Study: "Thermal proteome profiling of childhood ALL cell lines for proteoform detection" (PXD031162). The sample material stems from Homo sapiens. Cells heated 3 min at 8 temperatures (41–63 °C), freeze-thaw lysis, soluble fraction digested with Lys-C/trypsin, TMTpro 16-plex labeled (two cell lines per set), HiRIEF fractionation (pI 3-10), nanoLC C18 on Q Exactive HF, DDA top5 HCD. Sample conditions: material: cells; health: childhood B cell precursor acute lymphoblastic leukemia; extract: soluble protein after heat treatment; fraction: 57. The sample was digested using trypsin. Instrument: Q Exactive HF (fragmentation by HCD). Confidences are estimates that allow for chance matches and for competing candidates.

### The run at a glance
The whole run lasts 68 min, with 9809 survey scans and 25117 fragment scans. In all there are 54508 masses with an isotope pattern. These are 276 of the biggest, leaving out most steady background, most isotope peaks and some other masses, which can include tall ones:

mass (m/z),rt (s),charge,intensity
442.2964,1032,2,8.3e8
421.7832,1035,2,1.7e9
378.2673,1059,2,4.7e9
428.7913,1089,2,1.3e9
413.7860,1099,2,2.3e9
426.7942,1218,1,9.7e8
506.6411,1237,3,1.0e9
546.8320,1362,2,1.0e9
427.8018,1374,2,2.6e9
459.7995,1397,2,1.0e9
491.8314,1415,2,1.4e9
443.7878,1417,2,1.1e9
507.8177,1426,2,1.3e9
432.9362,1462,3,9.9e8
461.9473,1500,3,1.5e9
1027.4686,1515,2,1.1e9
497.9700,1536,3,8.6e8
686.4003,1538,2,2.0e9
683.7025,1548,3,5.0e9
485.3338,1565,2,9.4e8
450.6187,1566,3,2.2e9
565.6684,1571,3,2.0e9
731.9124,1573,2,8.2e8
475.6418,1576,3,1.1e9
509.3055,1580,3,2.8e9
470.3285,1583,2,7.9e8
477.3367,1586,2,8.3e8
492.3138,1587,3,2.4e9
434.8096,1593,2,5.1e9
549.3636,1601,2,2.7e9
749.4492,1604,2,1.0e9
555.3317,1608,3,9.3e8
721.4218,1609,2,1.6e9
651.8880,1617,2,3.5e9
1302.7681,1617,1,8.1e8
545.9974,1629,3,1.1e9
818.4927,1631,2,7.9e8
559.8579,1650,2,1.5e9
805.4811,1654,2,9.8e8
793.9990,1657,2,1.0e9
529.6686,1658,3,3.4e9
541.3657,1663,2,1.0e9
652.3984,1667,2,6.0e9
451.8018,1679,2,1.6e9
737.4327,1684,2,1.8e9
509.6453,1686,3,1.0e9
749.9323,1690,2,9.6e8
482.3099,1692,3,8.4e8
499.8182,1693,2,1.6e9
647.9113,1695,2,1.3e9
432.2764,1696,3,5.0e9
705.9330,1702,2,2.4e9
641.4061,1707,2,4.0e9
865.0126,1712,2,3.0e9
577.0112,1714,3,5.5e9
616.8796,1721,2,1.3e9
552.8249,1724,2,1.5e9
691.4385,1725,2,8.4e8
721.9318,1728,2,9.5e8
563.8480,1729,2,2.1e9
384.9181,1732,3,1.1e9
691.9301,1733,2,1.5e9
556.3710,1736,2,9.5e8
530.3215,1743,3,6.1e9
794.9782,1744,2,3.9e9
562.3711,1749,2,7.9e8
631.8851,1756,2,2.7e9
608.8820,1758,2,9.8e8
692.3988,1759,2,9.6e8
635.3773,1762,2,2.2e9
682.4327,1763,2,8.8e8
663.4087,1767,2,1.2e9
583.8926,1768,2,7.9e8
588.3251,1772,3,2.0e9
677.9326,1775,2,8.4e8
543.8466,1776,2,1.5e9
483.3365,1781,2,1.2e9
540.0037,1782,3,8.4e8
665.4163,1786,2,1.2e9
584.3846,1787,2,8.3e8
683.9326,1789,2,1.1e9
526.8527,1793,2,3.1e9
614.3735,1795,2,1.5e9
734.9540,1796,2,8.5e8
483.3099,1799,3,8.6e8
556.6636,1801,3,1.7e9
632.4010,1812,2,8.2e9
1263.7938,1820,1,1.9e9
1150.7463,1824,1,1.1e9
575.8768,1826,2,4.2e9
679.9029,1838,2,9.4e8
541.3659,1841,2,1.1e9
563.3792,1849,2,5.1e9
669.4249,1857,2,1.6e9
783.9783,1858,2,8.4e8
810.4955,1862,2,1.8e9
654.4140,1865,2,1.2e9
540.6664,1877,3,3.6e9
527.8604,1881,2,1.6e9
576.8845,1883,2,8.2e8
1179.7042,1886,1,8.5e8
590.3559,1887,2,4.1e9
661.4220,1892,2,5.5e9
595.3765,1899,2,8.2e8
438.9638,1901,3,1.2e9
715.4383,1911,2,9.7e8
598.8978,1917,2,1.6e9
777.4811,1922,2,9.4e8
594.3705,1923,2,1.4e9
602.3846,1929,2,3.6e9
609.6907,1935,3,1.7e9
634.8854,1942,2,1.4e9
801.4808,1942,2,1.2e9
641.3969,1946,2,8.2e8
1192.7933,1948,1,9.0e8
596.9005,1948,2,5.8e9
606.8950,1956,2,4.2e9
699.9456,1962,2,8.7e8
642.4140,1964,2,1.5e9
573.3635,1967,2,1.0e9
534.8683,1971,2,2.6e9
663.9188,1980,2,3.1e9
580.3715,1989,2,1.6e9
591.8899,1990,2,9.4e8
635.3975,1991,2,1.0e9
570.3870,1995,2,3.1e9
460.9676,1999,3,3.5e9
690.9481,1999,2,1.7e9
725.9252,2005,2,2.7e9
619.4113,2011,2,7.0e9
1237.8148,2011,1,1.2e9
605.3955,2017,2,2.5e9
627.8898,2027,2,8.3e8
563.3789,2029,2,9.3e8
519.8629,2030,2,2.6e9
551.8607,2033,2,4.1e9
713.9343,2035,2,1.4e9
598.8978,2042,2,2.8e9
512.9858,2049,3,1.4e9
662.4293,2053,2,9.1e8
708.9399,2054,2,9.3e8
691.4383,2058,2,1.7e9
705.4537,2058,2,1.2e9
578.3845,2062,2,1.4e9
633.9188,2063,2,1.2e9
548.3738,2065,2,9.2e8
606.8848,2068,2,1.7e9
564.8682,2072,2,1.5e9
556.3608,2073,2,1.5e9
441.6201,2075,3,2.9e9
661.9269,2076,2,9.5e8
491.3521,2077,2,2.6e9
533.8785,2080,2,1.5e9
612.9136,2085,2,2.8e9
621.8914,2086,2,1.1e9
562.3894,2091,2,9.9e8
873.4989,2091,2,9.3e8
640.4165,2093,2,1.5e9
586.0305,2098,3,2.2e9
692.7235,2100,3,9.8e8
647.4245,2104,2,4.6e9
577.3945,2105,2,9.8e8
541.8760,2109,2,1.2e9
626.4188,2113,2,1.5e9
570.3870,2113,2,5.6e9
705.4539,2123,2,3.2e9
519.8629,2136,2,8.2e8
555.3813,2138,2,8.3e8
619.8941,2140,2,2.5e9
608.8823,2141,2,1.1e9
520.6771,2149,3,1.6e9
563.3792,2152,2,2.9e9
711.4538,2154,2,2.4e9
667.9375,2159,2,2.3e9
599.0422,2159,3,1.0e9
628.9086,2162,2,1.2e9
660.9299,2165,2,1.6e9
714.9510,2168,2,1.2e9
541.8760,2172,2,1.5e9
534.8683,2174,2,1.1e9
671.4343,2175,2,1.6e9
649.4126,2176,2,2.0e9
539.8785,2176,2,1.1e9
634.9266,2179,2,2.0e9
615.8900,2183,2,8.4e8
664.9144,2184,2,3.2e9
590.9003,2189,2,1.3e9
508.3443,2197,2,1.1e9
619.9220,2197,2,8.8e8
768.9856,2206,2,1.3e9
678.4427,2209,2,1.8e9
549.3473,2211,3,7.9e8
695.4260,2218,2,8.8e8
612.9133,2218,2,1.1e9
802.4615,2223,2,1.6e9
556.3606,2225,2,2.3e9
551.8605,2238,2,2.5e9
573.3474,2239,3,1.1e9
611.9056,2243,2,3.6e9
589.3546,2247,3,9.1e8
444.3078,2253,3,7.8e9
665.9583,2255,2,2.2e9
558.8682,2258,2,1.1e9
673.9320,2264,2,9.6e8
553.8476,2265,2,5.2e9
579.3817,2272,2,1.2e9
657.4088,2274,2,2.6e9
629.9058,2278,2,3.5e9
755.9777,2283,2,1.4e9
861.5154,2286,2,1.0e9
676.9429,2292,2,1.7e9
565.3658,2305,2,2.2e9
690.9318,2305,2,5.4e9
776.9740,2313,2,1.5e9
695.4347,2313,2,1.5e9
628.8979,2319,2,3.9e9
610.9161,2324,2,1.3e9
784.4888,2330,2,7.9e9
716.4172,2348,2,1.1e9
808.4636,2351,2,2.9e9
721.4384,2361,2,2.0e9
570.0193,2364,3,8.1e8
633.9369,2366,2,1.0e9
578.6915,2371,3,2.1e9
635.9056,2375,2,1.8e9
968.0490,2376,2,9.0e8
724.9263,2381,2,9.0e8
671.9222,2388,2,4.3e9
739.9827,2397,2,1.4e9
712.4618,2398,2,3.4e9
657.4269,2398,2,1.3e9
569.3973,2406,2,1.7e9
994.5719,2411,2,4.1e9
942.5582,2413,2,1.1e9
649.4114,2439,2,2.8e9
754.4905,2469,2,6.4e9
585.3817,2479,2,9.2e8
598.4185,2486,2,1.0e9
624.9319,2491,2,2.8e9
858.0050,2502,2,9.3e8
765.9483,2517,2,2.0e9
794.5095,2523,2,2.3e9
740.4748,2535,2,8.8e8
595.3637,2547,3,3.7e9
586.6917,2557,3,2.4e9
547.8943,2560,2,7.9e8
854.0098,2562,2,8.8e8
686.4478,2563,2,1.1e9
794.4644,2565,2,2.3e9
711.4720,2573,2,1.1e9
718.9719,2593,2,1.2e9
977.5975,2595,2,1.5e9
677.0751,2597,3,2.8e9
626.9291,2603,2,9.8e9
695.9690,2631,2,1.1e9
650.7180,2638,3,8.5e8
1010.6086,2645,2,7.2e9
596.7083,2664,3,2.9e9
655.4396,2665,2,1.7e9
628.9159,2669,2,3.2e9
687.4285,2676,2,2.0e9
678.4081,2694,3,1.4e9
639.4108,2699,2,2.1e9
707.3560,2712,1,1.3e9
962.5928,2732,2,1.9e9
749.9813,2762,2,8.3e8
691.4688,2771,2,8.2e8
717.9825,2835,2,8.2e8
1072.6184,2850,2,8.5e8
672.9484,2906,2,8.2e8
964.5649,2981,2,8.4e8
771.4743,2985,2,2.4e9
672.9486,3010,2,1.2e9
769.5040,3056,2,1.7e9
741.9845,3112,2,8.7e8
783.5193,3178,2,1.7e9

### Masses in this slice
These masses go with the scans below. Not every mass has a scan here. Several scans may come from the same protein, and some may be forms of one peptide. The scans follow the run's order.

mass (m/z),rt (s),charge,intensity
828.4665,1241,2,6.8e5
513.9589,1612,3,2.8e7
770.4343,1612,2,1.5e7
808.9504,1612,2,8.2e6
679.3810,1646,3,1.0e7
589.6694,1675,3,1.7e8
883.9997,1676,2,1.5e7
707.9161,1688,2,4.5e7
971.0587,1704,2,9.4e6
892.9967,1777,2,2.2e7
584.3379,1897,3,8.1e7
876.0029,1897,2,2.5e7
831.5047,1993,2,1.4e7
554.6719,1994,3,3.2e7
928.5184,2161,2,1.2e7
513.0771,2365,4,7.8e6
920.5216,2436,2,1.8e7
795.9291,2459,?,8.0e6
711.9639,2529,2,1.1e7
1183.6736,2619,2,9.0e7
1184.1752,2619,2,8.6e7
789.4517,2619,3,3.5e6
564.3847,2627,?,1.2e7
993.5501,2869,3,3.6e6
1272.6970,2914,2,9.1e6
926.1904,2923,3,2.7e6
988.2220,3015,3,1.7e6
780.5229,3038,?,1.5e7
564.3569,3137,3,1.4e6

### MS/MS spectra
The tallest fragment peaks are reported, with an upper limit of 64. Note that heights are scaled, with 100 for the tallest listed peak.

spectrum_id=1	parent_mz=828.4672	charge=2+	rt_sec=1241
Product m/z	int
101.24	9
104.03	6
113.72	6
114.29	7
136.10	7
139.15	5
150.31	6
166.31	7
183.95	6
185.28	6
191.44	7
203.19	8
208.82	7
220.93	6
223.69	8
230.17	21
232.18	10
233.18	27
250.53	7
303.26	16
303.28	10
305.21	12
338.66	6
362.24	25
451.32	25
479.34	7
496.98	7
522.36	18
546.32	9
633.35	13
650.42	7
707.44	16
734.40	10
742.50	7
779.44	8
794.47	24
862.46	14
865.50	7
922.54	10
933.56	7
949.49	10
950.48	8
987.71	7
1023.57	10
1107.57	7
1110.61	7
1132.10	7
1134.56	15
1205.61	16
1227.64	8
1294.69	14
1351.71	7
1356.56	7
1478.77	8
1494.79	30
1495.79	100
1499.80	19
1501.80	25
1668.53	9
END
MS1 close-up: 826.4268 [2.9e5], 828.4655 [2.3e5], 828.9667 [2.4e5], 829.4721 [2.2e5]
Possible sequences:
1. (+304.21)-GPSSTGASGQAK(+304.21), 0.99
From: SAFB-like transcription modulator (SLTM, Q9NWH9)
Matched peaks: 451.32 y1; 362.24 b1; 794.47 y5; 522.36 y2; 707.44 y4; 1205.61 b11; 1134.56 b10; 862.46 b7; 1294.69 y11; 633.35 b4; 305.21 whole tag; 734.40 b5; 922.54 y7; 949.49 b8; 1023.57 y8; 546.32 b3; 865.50 y6; 650.42 y3; 1110.61 y9

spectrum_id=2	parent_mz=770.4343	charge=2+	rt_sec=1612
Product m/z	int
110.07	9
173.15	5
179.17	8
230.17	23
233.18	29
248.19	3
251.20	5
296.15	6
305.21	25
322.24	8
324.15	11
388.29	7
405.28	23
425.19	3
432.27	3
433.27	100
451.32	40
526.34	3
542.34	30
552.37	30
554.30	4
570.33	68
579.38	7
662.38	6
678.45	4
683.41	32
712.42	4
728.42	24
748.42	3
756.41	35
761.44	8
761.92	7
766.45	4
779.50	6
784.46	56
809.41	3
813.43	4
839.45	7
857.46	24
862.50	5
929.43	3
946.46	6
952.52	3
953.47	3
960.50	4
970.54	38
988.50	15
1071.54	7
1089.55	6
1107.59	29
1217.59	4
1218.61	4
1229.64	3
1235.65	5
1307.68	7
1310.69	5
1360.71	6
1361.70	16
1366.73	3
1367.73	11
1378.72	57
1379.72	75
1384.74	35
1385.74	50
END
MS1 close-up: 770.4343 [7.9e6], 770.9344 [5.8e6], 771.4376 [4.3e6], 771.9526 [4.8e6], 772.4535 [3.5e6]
Possible sequences:
1. (+304.21)-QHWTMTK(+304.21), 0.99
From: Transcription intermediary factor 1-beta (TRIM28, Q13263)
Matched peaks: 433.27 b1; 570.33 b2; 784.46 y4; 451.32 y1; 970.54 y5; 756.41 b3; 683.41 y3; 552.37 y2; 542.34 a2; 1107.59 y6; 305.21 whole tag; 728.42 a3; 857.46 b4; 405.28 a1; 988.50 b5; 324.15 internal-HW; 110.07 imm H; 761.44 prec-H2O++; 761.92 prec-NH3++; 839.45 b4-H2O; 1071.54 b6-H2O; 1089.55 b6; 296.15 internal-HW-CO; 766.45 y4-H2O; 960.50 a5; 554.30 y6++; 425.19 internal-HWT

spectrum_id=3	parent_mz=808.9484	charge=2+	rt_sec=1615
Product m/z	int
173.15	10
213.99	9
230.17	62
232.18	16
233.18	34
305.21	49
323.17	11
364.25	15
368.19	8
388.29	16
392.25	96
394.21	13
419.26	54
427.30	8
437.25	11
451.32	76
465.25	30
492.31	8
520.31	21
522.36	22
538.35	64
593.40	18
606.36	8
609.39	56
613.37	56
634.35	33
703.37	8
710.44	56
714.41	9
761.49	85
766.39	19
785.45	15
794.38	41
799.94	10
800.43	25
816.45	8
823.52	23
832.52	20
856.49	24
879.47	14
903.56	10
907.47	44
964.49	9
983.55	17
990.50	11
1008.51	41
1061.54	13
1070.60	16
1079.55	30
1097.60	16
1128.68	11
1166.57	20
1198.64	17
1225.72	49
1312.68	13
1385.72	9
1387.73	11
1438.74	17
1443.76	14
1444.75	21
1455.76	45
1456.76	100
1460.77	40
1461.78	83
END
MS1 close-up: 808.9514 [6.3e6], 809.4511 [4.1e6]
Possible sequences:
1. (+304.21)-NTNC(+57.02)LTASK(+304.21), 0.99
From: Malate dehydrogenase, cytoplasmic (MDH1, P40925)
Matched peaks: 451.32 y1; 538.35 y2; 609.39 y3; 710.44 y4; 419.26 b1; 305.21 whole tag; 907.47 b5; 1008.51 b6; 794.38 b4; 634.35 b3; 1079.55 b7; 800.43 prec-NH3++; 823.52 y5; 520.31 b2; 1166.57 b8; 766.39 a4; 983.55 y6; 1198.64 y8; 1097.60 y7; 879.47 a5; 1061.54 b7-H2O; 990.50 b6-H2O; 799.94 prec-H2O++; 606.36 a3; 492.31 a2

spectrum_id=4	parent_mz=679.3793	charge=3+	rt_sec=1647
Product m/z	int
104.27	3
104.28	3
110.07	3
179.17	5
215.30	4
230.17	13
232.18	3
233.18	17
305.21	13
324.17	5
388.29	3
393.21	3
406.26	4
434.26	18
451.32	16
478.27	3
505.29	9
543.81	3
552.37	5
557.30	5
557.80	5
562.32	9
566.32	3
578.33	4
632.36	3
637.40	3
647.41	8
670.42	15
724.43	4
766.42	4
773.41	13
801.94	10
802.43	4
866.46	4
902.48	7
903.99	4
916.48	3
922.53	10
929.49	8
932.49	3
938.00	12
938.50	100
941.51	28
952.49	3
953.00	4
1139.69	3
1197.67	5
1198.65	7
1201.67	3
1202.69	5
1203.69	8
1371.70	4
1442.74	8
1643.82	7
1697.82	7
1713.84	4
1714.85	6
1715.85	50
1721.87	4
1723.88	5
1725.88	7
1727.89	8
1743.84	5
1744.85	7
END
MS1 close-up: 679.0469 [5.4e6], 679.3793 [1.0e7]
Possible sequences:
1. (+304.21)-EAGPNPSRPTSWK(+304.21) selected as M+1, 0.90
From: SAFB-like transcription modulator (SLTM, Q9NWH9)
Matched peaks: 434.26 b1; 451.32 y1; 773.41 b5; 305.21 whole tag; 922.53 y5; 562.32 b3; 505.29 b2; 557.80 b8++ iso1; 557.30 b8++; 724.43 y3; 406.26 a1; 637.40 y2

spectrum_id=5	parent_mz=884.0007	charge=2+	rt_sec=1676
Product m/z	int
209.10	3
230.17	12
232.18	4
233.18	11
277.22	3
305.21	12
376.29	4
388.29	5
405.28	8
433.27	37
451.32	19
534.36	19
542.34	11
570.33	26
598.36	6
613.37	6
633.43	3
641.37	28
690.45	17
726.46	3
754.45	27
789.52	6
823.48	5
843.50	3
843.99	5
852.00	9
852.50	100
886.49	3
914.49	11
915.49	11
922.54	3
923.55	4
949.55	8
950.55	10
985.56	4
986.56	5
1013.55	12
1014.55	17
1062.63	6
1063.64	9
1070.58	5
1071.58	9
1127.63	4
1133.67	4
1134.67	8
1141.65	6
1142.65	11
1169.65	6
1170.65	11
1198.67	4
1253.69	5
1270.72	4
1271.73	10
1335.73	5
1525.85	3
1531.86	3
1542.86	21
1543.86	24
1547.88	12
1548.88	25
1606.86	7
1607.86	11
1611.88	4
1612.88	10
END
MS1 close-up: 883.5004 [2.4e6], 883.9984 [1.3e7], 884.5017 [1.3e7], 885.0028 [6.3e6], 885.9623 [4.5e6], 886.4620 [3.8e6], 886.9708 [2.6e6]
Possible sequences:
1. (+304.21)-QHALC(+57.02)VGVM(+15.99)K(+304.21), 0.99
From: Malignant T-cell-amplified sequence 1 (MCTS1, Q9ULC4) (or a close relative)
Matched peaks: 433.27 b1; 641.37 b3; 754.45 b4; 570.33 b2; 451.32 y1; 534.36 y2-CH4SO; 690.45 y4-CH4SO; 305.21 whole tag; 1013.55 b6; 915.49 b5 iso1; 542.34 a2; 914.49 b5; 950.55 y6-CH4SO iso1; 852.00 prec-CH4SO++; 949.55 y6-CH4SO; 405.28 a1; 789.52 y5-CH4SO; 1062.63 y7-CH4SO; 613.37 a3; 598.36 y2; 1169.65 b8; 1141.65 a8; 1070.58 b7; 1133.67 y8-CH4SO; 985.56 a6; 1270.72 y9-CH4SO; 726.46 a4; 633.43 y3-CH4SO; 886.49 a5

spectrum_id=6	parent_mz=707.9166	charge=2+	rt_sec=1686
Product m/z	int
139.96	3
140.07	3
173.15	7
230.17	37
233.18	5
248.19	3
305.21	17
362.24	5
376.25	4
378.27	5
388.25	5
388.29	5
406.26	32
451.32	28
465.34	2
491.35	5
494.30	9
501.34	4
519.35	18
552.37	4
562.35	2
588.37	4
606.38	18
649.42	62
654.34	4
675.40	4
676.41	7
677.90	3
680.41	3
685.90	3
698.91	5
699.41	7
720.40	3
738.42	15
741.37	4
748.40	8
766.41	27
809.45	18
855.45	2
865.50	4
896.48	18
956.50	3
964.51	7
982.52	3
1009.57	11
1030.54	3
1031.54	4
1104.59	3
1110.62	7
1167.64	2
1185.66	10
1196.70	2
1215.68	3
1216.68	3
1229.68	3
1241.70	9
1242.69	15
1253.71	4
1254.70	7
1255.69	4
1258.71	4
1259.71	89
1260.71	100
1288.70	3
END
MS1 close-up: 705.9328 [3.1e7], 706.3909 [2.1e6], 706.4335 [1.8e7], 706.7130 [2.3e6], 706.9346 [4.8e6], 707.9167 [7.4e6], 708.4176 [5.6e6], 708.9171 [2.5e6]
Possible sequences:
1. (+304.21)-TLSC(+57.02)PTK(+304.21), 0.99
From: Protein O-glucosyltransferase 3 (POGLUT3, Q7Z4H8)
Matched peaks: 649.42 y3; 406.26 b1; 451.32 y1; 766.41 b4; 606.38 b3; 519.35 b2; 896.48 y5; 809.45 y4; 305.21 whole tag; 738.42 a4; 1009.57 y6; 748.40 b4-H2O; 699.41 prec-NH3++; 964.51 b6; 698.91 prec-H2O++; 378.27 a1; 491.35 a2; 552.37 y2; 588.37 b3-H2O; 501.34 b2-H2O

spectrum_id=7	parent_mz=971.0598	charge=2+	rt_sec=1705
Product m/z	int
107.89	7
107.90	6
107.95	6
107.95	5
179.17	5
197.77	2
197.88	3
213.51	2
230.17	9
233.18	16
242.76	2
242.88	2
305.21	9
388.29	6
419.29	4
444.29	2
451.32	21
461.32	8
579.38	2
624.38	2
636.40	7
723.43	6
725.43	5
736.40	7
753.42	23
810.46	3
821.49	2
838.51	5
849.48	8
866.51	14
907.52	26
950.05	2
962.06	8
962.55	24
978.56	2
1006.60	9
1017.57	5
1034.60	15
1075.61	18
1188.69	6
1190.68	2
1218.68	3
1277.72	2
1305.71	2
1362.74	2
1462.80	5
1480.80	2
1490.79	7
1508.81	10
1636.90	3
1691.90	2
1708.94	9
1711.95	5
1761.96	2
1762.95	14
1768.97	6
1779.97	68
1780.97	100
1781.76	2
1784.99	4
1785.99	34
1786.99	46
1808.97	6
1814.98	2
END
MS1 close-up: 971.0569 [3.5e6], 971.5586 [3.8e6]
Possible sequences:
1. (+304.21)-RYELPAPSSGQK(+304.21), 0.99
From: Pre-mRNA-splicing factor SPF27 (BCAS2, O75934)
Matched peaks: 907.52 y6; 962.55 prec-NH3++; 753.42 b3; 451.32 y1; 1075.61 y8; 1034.60 b6; 866.51 b4; 1006.60 a6; 305.21 whole tag; 461.32 b1; 962.06 prec-H2O++; 849.48 b4-NH3; 636.40 y3; 736.40 b3-NH3; 1490.79 b11; 1188.69 y9; 723.43 y4; 725.43 a3; 1462.80 y11-H2O; 838.51 a4; 1017.57 b6-NH3; 1218.68 b8; 810.46 y5; 579.38 y2; 624.38 b2; 1362.74 b10; 978.56 y7; 1480.80 y11; 1277.72 a9; 1190.68 a8; 1305.71 b9

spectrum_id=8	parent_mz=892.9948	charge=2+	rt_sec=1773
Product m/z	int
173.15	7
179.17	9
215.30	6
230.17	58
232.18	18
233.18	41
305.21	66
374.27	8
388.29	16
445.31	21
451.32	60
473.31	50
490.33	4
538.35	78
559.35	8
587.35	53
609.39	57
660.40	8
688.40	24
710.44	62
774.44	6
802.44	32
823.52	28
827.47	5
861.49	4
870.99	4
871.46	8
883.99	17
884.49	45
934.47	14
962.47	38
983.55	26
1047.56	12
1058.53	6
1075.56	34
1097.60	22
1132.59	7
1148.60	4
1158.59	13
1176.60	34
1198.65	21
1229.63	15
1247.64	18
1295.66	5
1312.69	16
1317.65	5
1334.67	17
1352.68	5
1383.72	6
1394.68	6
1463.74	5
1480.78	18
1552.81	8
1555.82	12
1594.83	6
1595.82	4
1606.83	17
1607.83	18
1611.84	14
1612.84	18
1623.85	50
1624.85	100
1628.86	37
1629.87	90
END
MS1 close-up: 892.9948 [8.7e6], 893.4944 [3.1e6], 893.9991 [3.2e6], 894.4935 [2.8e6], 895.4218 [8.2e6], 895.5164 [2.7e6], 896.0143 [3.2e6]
Relative to scan 3, the neutral mass is about 168.09 Da heavier. The peaks in common include that scan's y1, y2, y3, y4, y5, y6, y7 and y8. Shifted by that mass: scan 3's b1 to 587.35 (b3 here), b2 to 688.40 (b4 here), b3 to 802.44 (b5 here), b4 to 962.47 (b6 here), b5 to 1075.56 (b7 here).
Possible sequences:
1. (+304.21)-PANTNC(+57.02)LTASK(+304.21), 0.99
From: Malate dehydrogenase, cytoplasmic (MDH1, P40925)
Matched peaks: 538.35 y2; 305.21 whole tag; 710.44 y4; 451.32 y1; 609.39 y3; 587.35 b3; 473.31 b2; 884.49 prec-NH3++; 962.47 b6; 1075.56 b7; 1176.60 b8; 802.44 b5; 823.52 y5; 983.55 y6; 688.40 b4; 1097.60 y7; 445.31 a2; 1198.65 y8; 1247.64 b9; 883.99 prec-H2O++; 1334.67 b10; 1312.69 y9; 1229.63 b9-H2O; 934.47 a6; 1158.59 b8-H2O; 1047.56 a7; 559.35 a3; 660.40 a4; 374.27 a1; 1383.72 y10; 1058.53 b7-NH3; 774.44 a5; 1295.66 y9-NH3; 1317.65 b10-NH3; 1148.60 a8

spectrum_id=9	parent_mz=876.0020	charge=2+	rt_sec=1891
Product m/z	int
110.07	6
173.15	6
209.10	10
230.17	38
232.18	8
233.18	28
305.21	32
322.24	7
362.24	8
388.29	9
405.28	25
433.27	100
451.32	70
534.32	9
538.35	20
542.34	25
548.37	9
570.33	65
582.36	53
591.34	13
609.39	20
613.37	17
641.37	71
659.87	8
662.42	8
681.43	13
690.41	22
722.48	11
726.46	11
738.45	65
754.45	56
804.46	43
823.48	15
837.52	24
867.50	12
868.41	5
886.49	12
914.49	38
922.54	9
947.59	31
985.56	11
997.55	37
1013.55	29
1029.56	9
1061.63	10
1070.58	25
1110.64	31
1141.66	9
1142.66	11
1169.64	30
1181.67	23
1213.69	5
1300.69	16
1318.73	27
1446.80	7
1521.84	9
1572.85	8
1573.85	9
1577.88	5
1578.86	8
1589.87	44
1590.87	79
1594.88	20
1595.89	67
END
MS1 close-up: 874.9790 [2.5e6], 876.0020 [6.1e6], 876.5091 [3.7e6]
Compared with scan 5, the neutral mass is about 16.00 Da lighter. The peaks in common include scan 5's b2, b3, b4, b5, b6, b7, b8 and y1. Moved by the same mass: that scan's y2 to 582.36.
Possible sequences:
1. (+304.21)-QHALC(+57.02)VGVMK(+304.21), 0.99
From: Malignant T-cell-amplified sequence 1 (MCTS1, Q9ULC4) (or a close relative)
Matched peaks: 433.27 b1; 641.37 b3; 451.32 y1; 570.33 b2; 738.45 y4; 754.45 b4; 582.36 y2; 914.49 b5; 997.55 y6; 305.21 whole tag; 1110.64 y7; 1169.64 b8; 1013.55 b6; 1318.73 y9; 542.34 a2; 405.28 a1; 1070.58 b7; 837.52 y5; 1181.67 y8; 613.37 a3; 1300.69 b9; 591.34 y8++; 681.43 y3; 886.49 a5; 985.56 a6; 726.46 a4; 1142.66 a8 iso1; 209.10 internal-HA; 1141.66 a8; 659.87 y9++; 110.07 imm H

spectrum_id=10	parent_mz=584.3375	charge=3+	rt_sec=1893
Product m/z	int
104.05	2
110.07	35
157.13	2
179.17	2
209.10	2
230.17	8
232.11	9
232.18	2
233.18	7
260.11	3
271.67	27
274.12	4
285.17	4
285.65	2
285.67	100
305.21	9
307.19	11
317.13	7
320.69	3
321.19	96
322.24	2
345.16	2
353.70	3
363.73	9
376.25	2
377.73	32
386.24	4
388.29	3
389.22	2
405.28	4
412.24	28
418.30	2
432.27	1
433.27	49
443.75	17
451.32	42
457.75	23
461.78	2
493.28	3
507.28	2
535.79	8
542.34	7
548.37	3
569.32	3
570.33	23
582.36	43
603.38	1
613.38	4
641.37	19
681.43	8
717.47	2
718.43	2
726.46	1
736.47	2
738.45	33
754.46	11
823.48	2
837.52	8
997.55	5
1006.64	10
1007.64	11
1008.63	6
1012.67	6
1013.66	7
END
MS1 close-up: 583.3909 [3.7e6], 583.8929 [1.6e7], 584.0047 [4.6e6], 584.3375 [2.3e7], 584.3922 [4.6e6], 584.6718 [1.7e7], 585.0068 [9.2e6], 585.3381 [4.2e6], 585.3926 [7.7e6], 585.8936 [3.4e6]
The same neutral mass as scan 9, at another charge and at about the same time. Shared peaks include scan 9's b3, b4, y1, y2, y3, y4, y5 and y6.
Possible sequences:
1. (+304.21)-QHALC(+57.02)VGVMK(+304.21), 0.99
From: Malignant T-cell-amplified sequence 1 (MCTS1, Q9ULC4) (or a close relative)
Matched peaks: 285.67 b2++; 321.19 b3++; 433.27 b1; 582.36 y2; 451.32 y1; 110.07 imm H; 738.45 y4; 377.73 b4++; 457.75 b5++; 570.33 b2; 641.37 b3; 754.46 b4; 305.21 whole tag; 232.11 internal-C(+57.02)V-CO; 681.43 y3; 837.52 y5; 535.79 b7++; 317.13 internal-C(+57.02)VG; 542.34 a2; 997.55 y6; 405.28 a1; 613.38 a3; 274.12 internal-LC(+57.02); 260.11 internal-C(+57.02)V; 507.28 b6++; 209.10 internal-HA; 345.16 internal-ALC(+57.02); 104.05 imm M; 726.46 a4

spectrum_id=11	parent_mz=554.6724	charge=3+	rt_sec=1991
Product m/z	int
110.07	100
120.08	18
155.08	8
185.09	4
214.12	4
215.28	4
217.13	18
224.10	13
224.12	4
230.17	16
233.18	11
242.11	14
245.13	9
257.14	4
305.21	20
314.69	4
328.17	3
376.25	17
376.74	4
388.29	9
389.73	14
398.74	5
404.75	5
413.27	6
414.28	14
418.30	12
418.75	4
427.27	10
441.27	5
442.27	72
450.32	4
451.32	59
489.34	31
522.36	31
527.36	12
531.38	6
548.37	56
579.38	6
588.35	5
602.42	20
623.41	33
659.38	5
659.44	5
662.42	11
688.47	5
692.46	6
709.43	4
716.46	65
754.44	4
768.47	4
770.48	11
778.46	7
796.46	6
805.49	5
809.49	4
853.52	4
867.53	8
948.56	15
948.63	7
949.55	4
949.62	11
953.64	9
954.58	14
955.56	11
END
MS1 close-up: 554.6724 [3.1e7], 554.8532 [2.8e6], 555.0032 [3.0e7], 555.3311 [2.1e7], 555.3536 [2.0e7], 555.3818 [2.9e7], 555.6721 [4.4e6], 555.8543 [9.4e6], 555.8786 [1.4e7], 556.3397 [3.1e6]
Possible sequences:
1. (+304.21)-AIINHFNPK(+304.21), 0.99
From: Armadillo-like helical domain-containing protein 3 (ARMH3, Q5T2E6)
Matched peaks: 110.07 imm H; 716.46 b4; 451.32 y1; 548.37 y2; 489.34 b2; 305.21 whole tag; 602.42 b3; 120.08 imm F; 376.25 b1; 662.42 y3; 427.27 b5++; 688.47 a4; 418.75 b5-NH3++; 809.49 y4; 853.52 b5

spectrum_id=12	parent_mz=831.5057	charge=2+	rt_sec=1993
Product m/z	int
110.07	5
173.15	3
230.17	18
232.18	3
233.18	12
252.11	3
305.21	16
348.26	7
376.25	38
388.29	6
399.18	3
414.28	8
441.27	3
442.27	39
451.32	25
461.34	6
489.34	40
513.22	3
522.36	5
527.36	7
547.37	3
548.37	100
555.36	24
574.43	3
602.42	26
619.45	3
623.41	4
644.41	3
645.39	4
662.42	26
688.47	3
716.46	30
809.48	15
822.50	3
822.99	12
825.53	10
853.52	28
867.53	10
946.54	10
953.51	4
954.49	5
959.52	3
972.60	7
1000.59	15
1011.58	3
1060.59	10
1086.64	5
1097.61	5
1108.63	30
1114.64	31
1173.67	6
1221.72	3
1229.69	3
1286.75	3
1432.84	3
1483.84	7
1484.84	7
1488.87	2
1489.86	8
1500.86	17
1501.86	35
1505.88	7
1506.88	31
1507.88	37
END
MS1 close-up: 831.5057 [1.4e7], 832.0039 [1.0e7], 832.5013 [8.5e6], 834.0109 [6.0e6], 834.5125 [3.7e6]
Same neutral mass as scan 11, in a different charge state and at about the same time. The peaks in common include that scan's b2, b3, b4, b5, y1, y2, y3 and y4.
Possible sequences:
1. (+304.21)-AIINHFNPK(+304.21), 0.99
From: Armadillo-like helical domain-containing protein 3 (ARMH3, Q5T2E6)
Matched peaks: 548.37 y2; 489.34 b2; 376.25 b1; 1114.64 b7; 716.46 b4; 853.52 b5; 662.42 y3; 602.42 b3; 451.32 y1; 305.21 whole tag; 809.48 y4; 1000.59 b6; 822.99 prec-NH3++; 825.53 a5; 1060.59 y6; 946.54 y5; 972.60 a6; 348.26 a1; 461.34 a2; 1173.67 y7; 1086.64 a7; 1097.61 b7-NH3; 110.07 imm H; 645.39 y3-NH3; 399.18 internal-NHF; 644.41 y3-H2O; 1286.75 y8; 822.50 prec-H2O++; 574.43 a3; 252.11 internal-NH; 513.22 internal-NHFN; 688.47 a4

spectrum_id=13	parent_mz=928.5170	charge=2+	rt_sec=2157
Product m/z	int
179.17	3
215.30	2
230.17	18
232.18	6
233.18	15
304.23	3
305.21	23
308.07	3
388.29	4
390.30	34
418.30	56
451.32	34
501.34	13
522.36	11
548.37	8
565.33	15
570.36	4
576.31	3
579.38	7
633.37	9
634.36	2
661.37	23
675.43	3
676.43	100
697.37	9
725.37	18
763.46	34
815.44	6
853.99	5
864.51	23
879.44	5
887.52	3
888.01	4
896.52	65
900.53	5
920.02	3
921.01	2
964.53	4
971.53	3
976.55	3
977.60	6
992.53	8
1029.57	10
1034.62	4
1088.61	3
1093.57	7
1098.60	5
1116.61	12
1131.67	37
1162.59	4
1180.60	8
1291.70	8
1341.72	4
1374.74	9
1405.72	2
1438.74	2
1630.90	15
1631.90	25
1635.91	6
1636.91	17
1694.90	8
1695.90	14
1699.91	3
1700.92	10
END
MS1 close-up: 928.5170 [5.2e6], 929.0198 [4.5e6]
Possible sequences:
1. (+304.21)-IM(+15.99)C(+57.02)PGLTSPGAK(+304.21), 0.99
From: Malignant T-cell-amplified sequence 1 (MCTS1, Q9ULC4) (or a close relative)
Matched peaks: 676.43 y4; 896.52 prec-CH4SO++; 418.30 b1; 1131.67 y9; 763.46 y5; 390.30 a1; 451.32 y1; 305.21 whole tag; 661.37 b3-CH4SO; 864.51 y6; 725.37 b3; 565.33 b2; 501.34 b2-CH4SO; 1116.61 b8-CH4SO; 522.36 y2; 1029.57 b7-CH4SO; 1374.74 y11-CH4SO; 697.37 a3; 992.53 b6; 1180.60 b8; 1291.70 y10; 579.38 y3; 1093.57 b7; 815.44 b5-CH4SO; 977.60 y7; 879.44 b5; 1034.62 y8; 964.53 a6; 1162.59 b8-H2O; 1341.72 b11-CH4SO; 308.07 internal-M(+15.99)C(+57.02); 1405.72 b11; 1438.74 y11

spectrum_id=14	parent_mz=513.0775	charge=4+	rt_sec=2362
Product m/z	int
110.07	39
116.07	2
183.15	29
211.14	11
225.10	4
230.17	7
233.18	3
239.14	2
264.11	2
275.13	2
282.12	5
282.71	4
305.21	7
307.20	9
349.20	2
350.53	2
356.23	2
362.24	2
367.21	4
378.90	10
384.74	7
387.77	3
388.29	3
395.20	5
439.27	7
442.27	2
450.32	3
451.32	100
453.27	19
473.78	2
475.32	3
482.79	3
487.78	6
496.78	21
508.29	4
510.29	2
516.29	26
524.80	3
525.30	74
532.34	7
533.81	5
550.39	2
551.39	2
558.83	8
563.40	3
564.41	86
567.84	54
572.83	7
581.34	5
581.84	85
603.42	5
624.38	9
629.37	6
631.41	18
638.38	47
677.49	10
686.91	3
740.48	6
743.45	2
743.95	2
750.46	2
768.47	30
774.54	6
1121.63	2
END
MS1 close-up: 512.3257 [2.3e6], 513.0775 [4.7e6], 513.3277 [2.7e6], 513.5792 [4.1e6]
Possible sequences:
1. (+304.21)-GLGVHHSGILPILK(+304.21), 0.99
From: Superkiller complex protein 2 (SKIC2, Q15477)
Matched peaks: 451.32 y1; 564.41 y2; 581.84 b9++; 525.30 b8++; 638.38 b10++; 110.07 imm H; 768.47 b5; 183.15 internal-LP-CO; 516.29 b8-H2O++; 496.78 b7++; 453.27 b6++; 631.41 b4; 211.14 internal-LP; 677.49 y3; 572.83 b9-H2O++; 532.34 b3; 305.21 whole tag; 384.74 b5++; 774.54 y4; 740.48 a5; 487.78 b7-H2O++; 629.37 b10-H2O++; 395.20 internal-HSGI; 282.12 internal-HSG; 603.42 a4; 282.71 y2++; 225.10 internal-HS; 387.77 y4++; 475.32 b2; 686.91 b11++; 750.46 b5-H2O; 275.13 internal-HH; 362.24 b1; 743.95 b12++ iso1; 350.53 b8+++; 264.11 internal-HSG-H2O; 743.45 b12++

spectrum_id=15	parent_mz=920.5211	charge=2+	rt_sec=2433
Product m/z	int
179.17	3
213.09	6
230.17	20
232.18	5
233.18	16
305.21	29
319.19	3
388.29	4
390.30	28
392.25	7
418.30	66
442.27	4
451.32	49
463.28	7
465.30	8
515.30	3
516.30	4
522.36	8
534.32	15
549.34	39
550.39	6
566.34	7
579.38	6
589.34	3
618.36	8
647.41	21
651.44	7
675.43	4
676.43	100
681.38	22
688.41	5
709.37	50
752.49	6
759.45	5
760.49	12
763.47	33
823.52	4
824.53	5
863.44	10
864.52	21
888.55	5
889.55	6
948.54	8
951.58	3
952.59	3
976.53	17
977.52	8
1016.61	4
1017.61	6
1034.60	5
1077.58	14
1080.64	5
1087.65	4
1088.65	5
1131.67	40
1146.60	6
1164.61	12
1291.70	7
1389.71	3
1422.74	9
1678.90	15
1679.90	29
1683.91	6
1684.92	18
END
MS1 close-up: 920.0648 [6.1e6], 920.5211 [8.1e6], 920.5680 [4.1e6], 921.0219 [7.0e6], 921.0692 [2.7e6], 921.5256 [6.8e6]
Relative to scan 13, this peptide measures about 15.99 Da lighter. Shared peaks include scan 13's y1, y2, y3, y4, y5, y6, y9 and y10. Moved by the same mass: that scan's b2 to 549.34, b3 to 709.37, b5 to 863.44, b6 to 976.53, b7 to 1077.58.
Possible sequences:
1. (+304.21)-IMC(+57.02)PGLTSPGAK(+304.21), 0.99
From: Malignant T-cell-amplified sequence 1 (MCTS1, Q9ULC4) (or a close relative)
Matched peaks: 676.43 y4; 418.30 b1; 709.37 b3; 451.32 y1; 1131.67 y9; 549.34 b2; 763.47 y5; 305.21 whole tag; 390.30 a1; 681.38 a3; 864.52 y6; 976.53 b6; 1077.58 b7; 1164.61 b8; 863.44 b5; 1422.74 y11; 522.36 y2; 948.54 a6; 1291.70 y10; 566.34 y9++; 579.38 y3; 1146.60 b8-H2O; 1016.61 y8-H2O

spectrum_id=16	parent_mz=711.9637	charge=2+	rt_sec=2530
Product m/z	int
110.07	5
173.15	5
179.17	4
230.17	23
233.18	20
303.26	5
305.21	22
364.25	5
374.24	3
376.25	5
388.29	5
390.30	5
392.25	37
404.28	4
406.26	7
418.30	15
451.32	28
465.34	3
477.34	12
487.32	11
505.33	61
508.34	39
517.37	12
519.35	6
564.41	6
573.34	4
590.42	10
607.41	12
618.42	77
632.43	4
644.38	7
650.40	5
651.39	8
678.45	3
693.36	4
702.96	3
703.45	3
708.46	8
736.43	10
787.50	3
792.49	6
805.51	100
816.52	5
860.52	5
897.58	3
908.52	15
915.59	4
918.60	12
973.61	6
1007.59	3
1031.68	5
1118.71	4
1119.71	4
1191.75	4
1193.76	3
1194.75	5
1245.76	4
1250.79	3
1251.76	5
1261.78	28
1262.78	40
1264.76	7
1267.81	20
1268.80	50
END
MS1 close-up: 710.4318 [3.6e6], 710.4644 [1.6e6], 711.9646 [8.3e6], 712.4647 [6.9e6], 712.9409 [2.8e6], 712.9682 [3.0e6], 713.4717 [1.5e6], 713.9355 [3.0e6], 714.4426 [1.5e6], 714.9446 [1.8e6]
Possible sequences:
1. (+304.21)-SIIPTVGK(+304.21), 0.99
From: Retinoblastoma-like protein 1 (RBL1, P28749)
Matched peaks: 805.51 y5; 618.42 b3; 505.33 b2; 508.34 y2; 392.25 b1; 451.32 y1; 305.21 whole tag; 607.41 y3; 918.60 y6; 477.34 a2; 487.32 b2-H2O; 590.42 a3; 708.46 y4; 816.52 b5; 364.25 a1; 1031.68 y7; 915.59 b6; 897.58 b6-H2O; 703.45 prec-NH3++; 702.96 prec-H2O++; 787.50 y5-H2O

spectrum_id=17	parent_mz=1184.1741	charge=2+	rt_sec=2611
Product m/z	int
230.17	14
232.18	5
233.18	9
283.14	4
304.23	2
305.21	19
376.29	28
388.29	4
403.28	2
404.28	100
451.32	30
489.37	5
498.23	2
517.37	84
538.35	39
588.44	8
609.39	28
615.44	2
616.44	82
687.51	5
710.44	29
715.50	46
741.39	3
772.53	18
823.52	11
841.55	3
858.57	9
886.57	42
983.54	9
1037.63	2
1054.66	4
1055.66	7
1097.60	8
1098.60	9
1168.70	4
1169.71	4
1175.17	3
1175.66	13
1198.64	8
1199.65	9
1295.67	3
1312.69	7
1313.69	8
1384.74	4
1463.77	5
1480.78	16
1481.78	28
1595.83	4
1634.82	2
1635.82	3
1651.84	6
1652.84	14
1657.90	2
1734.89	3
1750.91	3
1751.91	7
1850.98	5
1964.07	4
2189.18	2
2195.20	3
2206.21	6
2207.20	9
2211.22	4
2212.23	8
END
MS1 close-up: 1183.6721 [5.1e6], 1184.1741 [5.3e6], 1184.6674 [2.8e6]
Possible sequences:
1. (+304.21)-VIVVGNPANTNC(+57.02)LTASK(+304.21) selected as M+1, 0.90
From: Malate dehydrogenase, cytoplasmic (MDH1, P40925)
Matched peaks: 404.28 b1; 517.37 b2; 616.44 b3; 715.50 b4; 886.57 b6; 538.35 y2; 451.32 y1; 710.44 y4; 609.39 y3; 1481.78 y11 iso1; 376.29 a1; 305.21 whole tag; 772.53 b5; 1480.78 y11; 1652.84 y13 iso1; 1175.66 prec-NH3++ iso1; 823.52 y5; 858.57 a6; 983.54 y6; 1098.60 y7 iso1; 1199.65 y8 iso1; 1313.69 y9 iso1; 1198.64 y8; 1097.60 y7; 588.44 a3; 1312.69 y9; 1751.91 y14 iso1; 1055.66 b8 iso1; 1651.84 y13; 489.37 a2; 687.51 a4; 1054.66 b8; 1169.71 b9 iso1; 283.14 internal-NPA; 1168.70 b9; 1175.17 prec-NH3++; 1635.82 y13-NH3 iso1; 1750.91 y14; 1295.67 y9-NH3; 1037.63 b8-NH3; 1634.82 y13-NH3; 498.23 internal-PANTN

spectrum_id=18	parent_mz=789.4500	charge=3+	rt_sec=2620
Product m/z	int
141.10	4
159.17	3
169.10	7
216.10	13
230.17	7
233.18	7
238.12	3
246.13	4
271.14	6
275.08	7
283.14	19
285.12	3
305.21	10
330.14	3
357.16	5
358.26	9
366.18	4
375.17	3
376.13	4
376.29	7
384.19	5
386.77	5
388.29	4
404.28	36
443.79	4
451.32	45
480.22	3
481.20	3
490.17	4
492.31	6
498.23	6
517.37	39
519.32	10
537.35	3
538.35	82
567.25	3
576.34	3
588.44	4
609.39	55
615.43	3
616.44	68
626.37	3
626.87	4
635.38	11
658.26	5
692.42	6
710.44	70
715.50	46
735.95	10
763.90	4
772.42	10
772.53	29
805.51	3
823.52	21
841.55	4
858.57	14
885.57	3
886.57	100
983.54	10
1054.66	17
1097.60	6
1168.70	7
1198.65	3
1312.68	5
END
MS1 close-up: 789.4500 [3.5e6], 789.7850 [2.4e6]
Against scan 8, the neutral mass is about 581.35 Da heavier. Recurring here: that scan's y1, y2, y3, y4, y5, y7, y8 and y9. Moved by the same mass: scan 8's b2 to 1054.66 (b8 here), b3 to 1168.70 (b9 here).
Possible sequences:
1. (+304.21)-VIVVGNPANTNC(+57.02)LTASK(+304.21), 0.99
From: Malate dehydrogenase, cytoplasmic (MDH1, P40925)
Matched peaks: 886.57 b6; 538.35 y2; 710.44 y4; 616.44 b3; 609.39 y3; 715.50 b4; 451.32 y1; 517.37 b2; 404.28 b1; 772.53 b5; 823.52 y5; 283.14 internal-NPA; 1054.66 b8; 858.57 a6; 216.10 internal-NT; 305.21 whole tag; 376.29 a1; 1168.70 b9; 169.10 internal-PA; 275.08 internal-NC(+57.02); 1097.60 y7; 271.14 internal-VGN; 498.23 internal-PANTN; 692.42 y4-H2O; 658.26 internal-PANTNC(+57.02); 357.16 internal-C(+57.02)LT-H2O; 384.19 internal-PANT; 1312.68 y9; 141.10 internal-PA-CO; 376.13 internal-TNC(+57.02); 588.44 a3; 490.17 internal-NTNC(+57.02); 1198.65 y8; 330.14 internal-NTN; 805.51 y5-H2O; 375.17 internal-C(+57.02)LT

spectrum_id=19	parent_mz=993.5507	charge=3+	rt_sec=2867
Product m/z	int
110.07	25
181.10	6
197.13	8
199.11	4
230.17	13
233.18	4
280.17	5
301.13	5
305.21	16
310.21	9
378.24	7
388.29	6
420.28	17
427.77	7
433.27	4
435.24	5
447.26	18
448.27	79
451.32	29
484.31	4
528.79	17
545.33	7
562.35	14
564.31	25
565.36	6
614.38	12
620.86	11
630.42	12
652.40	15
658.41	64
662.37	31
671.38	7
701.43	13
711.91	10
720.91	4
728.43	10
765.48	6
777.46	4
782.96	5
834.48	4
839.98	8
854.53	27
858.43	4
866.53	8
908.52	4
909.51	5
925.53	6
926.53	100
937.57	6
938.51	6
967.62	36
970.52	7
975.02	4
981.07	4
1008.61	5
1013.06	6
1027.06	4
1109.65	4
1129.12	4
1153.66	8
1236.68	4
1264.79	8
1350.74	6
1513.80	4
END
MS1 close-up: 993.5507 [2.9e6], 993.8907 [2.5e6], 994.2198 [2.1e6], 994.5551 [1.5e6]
Possible sequences:
1. (+304.21)-E(+14.02)PIPVLPTVHYNM(+15.99)GGIPTNYK(+304.21), 0.90
From: Succinate dehydrogenase [ubiquinone] flavoprotein subunit, mitochondrial (SDHA, P31040)
Matched peaks: 926.53 y5; 448.27 b1; 658.41 b3; 967.62 b6; 451.32 y1; 854.53 b5; 110.07 imm H; 420.28 a1; 305.21 whole tag; 701.43 b10++; 614.38 y2; 630.42 a3; 728.43 y3; 310.21 internal-IPV; 839.98 b12++; 1264.79 b9; 197.13 internal-PV; 1153.66 y8; 970.52 b15++; 545.33 b2; 181.10 internal-PT-H2O; 1350.74 y10-CH4SO; 301.13 internal-HY; 909.51 y5-NH3; 782.96 b11++; 435.24 internal-PTVH; 908.52 y5-H2O; 1027.06 b16++; 199.11 internal-PT; 1513.80 y11-CH4SO

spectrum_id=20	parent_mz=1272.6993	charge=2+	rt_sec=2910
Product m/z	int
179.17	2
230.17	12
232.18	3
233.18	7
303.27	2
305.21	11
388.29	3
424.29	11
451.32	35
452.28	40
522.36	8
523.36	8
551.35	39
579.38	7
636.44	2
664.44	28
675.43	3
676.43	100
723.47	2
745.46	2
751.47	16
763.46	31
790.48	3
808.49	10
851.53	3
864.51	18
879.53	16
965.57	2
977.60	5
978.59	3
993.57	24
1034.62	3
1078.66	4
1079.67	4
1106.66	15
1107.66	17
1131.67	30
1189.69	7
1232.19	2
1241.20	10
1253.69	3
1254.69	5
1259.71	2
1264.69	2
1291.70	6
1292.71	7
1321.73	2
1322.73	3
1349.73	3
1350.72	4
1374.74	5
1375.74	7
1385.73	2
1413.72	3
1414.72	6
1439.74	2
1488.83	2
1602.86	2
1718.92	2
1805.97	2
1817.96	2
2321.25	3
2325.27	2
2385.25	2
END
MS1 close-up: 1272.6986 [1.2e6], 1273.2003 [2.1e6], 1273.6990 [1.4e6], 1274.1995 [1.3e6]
Relative to scan 13, the neutral mass is about 688.36 Da heavier. Shared peaks include scan 13's y3, y4, y5, y6, y7, y8, y9 and y10. Shifted by that mass: that scan's b1 to 1106.66 (b8 here), b2 to 1253.69 (b9 here), b3 to 1413.72 (b10 here).
Possible sequences:
1. (+304.21)-FVLSGANIM(+15.99)C(+57.02)PGLTSPGAK(+304.21), 0.99
From: Malignant T-cell-amplified sequence 1 (MCTS1, Q9ULC4) (or a close relative)
Matched peaks: 676.43 y4; 452.28 b1; 551.35 b2; 451.32 y1; 763.46 y5; 1131.67 y9; 664.44 b3; 993.57 b7; 864.51 y6; 1107.66 b8 iso1; 751.47 b4; 879.53 b6; 1106.66 b8; 305.21 whole tag; 424.29 a1; 808.49 b5; 523.36 a2; 522.36 y2; 1292.71 y10 iso1; 1189.69 b9-CH4SO; 1375.74 y11-CH4SO iso1; 579.38 y3; 1291.70 y10; 977.60 y7; 1254.69 b9 iso1; 1374.74 y11-CH4SO; 1079.67 a8 iso1; 1078.66 a8; 1349.73 b10-CH4SO; 1253.69 b9; 1413.72 b10; 1034.62 y8; 851.53 a6; 790.48 b5-H2O; 636.44 a3; 965.57 a7; 745.46 y5-H2O; 1385.73 a10; 723.47 a4

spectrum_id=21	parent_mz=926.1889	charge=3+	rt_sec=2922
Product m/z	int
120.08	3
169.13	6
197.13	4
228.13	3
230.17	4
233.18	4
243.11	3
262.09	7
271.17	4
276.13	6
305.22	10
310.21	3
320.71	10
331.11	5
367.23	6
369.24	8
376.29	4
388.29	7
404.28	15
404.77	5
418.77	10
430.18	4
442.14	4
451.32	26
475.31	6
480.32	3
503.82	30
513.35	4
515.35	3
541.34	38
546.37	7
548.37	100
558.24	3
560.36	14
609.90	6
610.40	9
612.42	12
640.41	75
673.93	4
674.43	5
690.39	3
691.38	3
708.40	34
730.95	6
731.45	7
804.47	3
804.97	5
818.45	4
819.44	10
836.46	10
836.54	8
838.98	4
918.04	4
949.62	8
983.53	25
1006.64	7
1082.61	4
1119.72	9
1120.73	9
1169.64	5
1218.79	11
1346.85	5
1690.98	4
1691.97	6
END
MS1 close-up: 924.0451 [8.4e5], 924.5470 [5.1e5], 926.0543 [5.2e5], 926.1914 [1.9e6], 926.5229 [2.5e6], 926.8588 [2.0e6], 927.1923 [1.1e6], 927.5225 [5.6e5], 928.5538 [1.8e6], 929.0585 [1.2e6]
Possible sequences:
1. (+304.21)-VHVPVLGLVQNM(+15.99)SVFQC(+57.02)PK(+304.21), 0.99
From: Iron-sulfur cluster transfer protein NUBPL (NUBPL, Q8TB37)
Matched peaks: 548.37 y2; 640.41 b3; 541.34 b2; 708.40 y3; 503.82 b7++; 451.32 y1; 983.53 y5; 404.28 b1; 560.36 b8++; 612.42 a3; 1218.79 b9; 305.22 whole tag; 819.44 y4-NH3; 320.71 b3++; 836.46 y4; 418.77 b5++; 1120.73 b8 iso1; 1119.72 b8; 610.40 b9++ iso1; 369.24 b4++; 949.62 b6; 1006.64 b7; 731.45 b11++ iso1; 262.09 internal-NM(+15.99); 609.90 b9++; 169.13 internal-VP-CO; 276.13 internal-FQ; 730.95 b11++; 475.31 b6++; 367.23 internal-PVLG; 804.97 b12++ iso1; 1169.64 y7; 1346.85 b10; 674.43 b10++ iso1; 197.13 internal-VP; 673.93 b10++; 271.17 b2++; 1082.61 y6; 513.35 a2; 838.98 b13-H2O++; 376.29 a1; 818.45 y4-H2O; 243.11 internal-QN; 120.08 imm F; 480.32 internal-PVLGL; 690.39 y3-H2O; 310.21 internal-PVL; 691.38 y3-NH3; 804.47 b12++; 228.13 internal-VQ

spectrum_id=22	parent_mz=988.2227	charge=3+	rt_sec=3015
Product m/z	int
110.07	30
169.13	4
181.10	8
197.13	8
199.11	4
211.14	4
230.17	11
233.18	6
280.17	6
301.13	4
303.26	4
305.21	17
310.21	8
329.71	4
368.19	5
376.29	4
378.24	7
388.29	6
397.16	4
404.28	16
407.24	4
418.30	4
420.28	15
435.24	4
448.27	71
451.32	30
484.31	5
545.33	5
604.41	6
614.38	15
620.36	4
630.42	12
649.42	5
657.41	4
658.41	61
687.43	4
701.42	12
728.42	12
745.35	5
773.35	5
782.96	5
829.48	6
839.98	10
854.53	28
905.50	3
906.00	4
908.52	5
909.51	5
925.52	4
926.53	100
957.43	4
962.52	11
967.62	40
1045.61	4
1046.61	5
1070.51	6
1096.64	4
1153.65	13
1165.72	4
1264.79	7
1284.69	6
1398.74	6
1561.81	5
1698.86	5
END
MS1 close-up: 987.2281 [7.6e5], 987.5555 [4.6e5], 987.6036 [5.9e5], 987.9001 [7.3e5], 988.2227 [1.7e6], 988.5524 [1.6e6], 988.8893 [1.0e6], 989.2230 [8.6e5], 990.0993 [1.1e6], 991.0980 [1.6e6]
Relative to scan 19, the neutral mass is about 15.98 Da lighter. Shared peaks include scan 19's b10++, b11++, b12++, y1, y2, y3, y5 and y8. Shifted by that mass, divided by the ion's charge: scan 19's b15++ to 962.52.
Possible sequences:
1. (+304.21)-E(+14.02)PIPVLPTVHYNMGGIPTNYK(+304.21), 0.90
From: Succinate dehydrogenase [ubiquinone] flavoprotein subunit, mitochondrial (SDHA, P31040)
Matched peaks: 926.53 y5; 448.27 b1; 658.41 b3; 967.62 b6; 451.32 y1; 110.07 imm H; 854.53 b5; 305.21 whole tag; 614.38 y2; 420.28 a1; 1153.65 y8; 630.42 a3; 701.42 b10++; 728.42 y3; 962.52 b15++; 839.98 b12++; 181.10 internal-PT-H2O; 310.21 internal-IPV; 197.13 internal-PV; 1264.79 b9; 1284.69 y9; 829.48 y4; 1398.74 y10; 782.96 b11++; 545.33 b2; 908.52 y5-H2O; 909.51 y5-NH3; 1561.81 y11; 1698.86 y12; 906.00 b13++ iso1; 1096.64 y7; 301.13 internal-HY; 1165.72 b8; 435.24 internal-PTVH; 199.11 internal-PT; 211.14 internal-PI; 169.13 internal-PV-CO; 905.50 b13++

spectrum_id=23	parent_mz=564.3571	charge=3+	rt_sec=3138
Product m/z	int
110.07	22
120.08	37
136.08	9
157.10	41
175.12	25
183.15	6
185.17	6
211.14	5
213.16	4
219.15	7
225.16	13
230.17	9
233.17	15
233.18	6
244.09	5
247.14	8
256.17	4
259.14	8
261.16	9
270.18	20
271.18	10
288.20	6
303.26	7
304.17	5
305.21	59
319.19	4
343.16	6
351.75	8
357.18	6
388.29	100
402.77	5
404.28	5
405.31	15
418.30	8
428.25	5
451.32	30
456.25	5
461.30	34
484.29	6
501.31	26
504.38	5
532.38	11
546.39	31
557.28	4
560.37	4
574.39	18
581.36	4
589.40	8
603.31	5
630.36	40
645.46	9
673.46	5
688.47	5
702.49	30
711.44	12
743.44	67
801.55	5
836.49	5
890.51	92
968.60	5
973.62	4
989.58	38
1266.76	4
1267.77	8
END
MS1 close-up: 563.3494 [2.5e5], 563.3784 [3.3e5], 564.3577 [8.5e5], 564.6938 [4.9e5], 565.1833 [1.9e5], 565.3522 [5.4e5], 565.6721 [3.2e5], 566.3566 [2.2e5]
Possible sequences:
1. GVLK(+304.21)VFLENVIR, 0.99
From: Histone H4 (H4C1, P62805)
Matched peaks: 890.51 y7; 743.44 y6; 305.21 whole tag; 157.10 b2; 630.36 y5; 989.58 y8; 120.08 imm F; 546.39 internal-LK(+304.21); 702.49 b4; 501.31 y4; 175.12 y1; 270.18 b3; 233.17 internal-FL-CO; 711.44 y9++; 532.38 internal-K(+304.21)V; 271.18 y2-NH3; 645.46 internal-VLK(+304.21); 261.16 internal-FL; 247.14 internal-VF; 351.75 b4++; 219.15 internal-VF-CO; 357.18 internal-LEN; 484.29 y4-NH3; 288.20 y2; 343.16 internal-ENV; 185.17 internal-VL-CO; 244.09 internal-EN; 456.25 internal-LENV; 801.55 b5; 504.38 internal-K(+304.21)V-CO; 213.16 internal-VL

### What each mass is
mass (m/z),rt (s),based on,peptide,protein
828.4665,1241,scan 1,(+304.21)-GPSSTGASGQAK(+304.21),SLTM
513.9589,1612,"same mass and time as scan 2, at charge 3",(+304.21)-QHWTMTK(+304.21),TRIM28
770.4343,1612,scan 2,(+304.21)-QHWTMTK(+304.21),TRIM28
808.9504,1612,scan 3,(+304.21)-NTNC(+57.02)LTASK(+304.21),MDH1
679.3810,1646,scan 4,(+304.21)-EAGPNPSRPTSWK(+304.21) selected as M+1,SLTM
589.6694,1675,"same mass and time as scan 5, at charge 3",(+304.21)-QHALC(+57.02)VGVM(+15.99)K(+304.21),MCTS1 (or a close relative)
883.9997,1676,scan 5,(+304.21)-QHALC(+57.02)VGVM(+15.99)K(+304.21),MCTS1 (or a close relative)
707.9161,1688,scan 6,(+304.21)-TLSC(+57.02)PTK(+304.21),POGLUT3
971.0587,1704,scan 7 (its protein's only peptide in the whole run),(+304.21)-RYELPAPSSGQK(+304.21),BCAS2 (rests on one peptide)
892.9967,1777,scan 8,(+304.21)-PANTNC(+57.02)LTASK(+304.21),MDH1
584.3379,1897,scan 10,(+304.21)-QHALC(+57.02)VGVMK(+304.21),MCTS1 (or a close relative)
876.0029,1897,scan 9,(+304.21)-QHALC(+57.02)VGVMK(+304.21),MCTS1 (or a close relative)
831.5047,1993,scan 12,(+304.21)-AIINHFNPK(+304.21),ARMH3
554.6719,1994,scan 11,(+304.21)-AIINHFNPK(+304.21),ARMH3
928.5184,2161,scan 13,(+304.21)-IM(+15.99)C(+57.02)PGLTSPGAK(+304.21),MCTS1 (or a close relative)
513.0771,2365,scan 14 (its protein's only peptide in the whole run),(+304.21)-GLGVHHSGILPILK(+304.21),SKIC2 (rests on one peptide)
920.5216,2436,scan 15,(+304.21)-IMC(+57.02)PGLTSPGAK(+304.21),MCTS1 (or a close relative)
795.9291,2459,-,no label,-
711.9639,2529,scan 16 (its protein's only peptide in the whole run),(+304.21)-SIIPTVGK(+304.21),RBL1 (rests on one peptide)
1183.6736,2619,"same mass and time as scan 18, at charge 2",(+304.21)-VIVVGNPANTNC(+57.02)LTASK(+304.21),MDH1
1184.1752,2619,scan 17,(+304.21)-VIVVGNPANTNC(+57.02)LTASK(+304.21) selected as M+1,MDH1
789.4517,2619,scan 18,(+304.21)-VIVVGNPANTNC(+57.02)LTASK(+304.21),MDH1
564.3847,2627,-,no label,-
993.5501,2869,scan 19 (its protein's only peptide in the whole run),(+304.21)-E(+14.02)PIPVLPTVHYNM(+15.99)GGIPTNYK(+304.21),SDHA (rests on one peptide)
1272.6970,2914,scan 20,(+304.21)-FVLSGANIM(+15.99)C(+57.02)PGLTSPGAK(+304.21),MCTS1 (or a close relative)
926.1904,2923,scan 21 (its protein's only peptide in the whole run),(+304.21)-VHVPVLGLVQNM(+15.99)SVFQC(+57.02)PK(+304.21),NUBPL (rests on one peptide)
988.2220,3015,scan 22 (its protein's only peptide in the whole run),(+304.21)-E(+14.02)PIPVLPTVHYNMGGIPTNYK(+304.21),SDHA (rests on one peptide)
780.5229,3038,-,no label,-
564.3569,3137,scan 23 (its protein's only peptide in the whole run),GVLK(+304.21)VFLENVIR,H4C1 (rests on one peptide)

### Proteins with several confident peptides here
- Scans 1 and 4: 2 peptides of SAFB-like transcription modulator (SLTM, Q9NWH9). These scans cover residues 341-352 and 872-884 of its 1034 residues.
- Scans 3, 8, 17 and 18: 3 peptides of Malate dehydrogenase, cytoplasmic (MDH1, P40925). These scans cover residues 126-142 of its 334 residues.
- Scans 5, 9, 10, 13, 15 and 20: 3 peptides of Malignant T-cell-amplified sequence 1 (MCTS1, Q9ULC4). These scans cover residues 104-122 and 140-149 of its 181 residues. Each could also come from a close relative.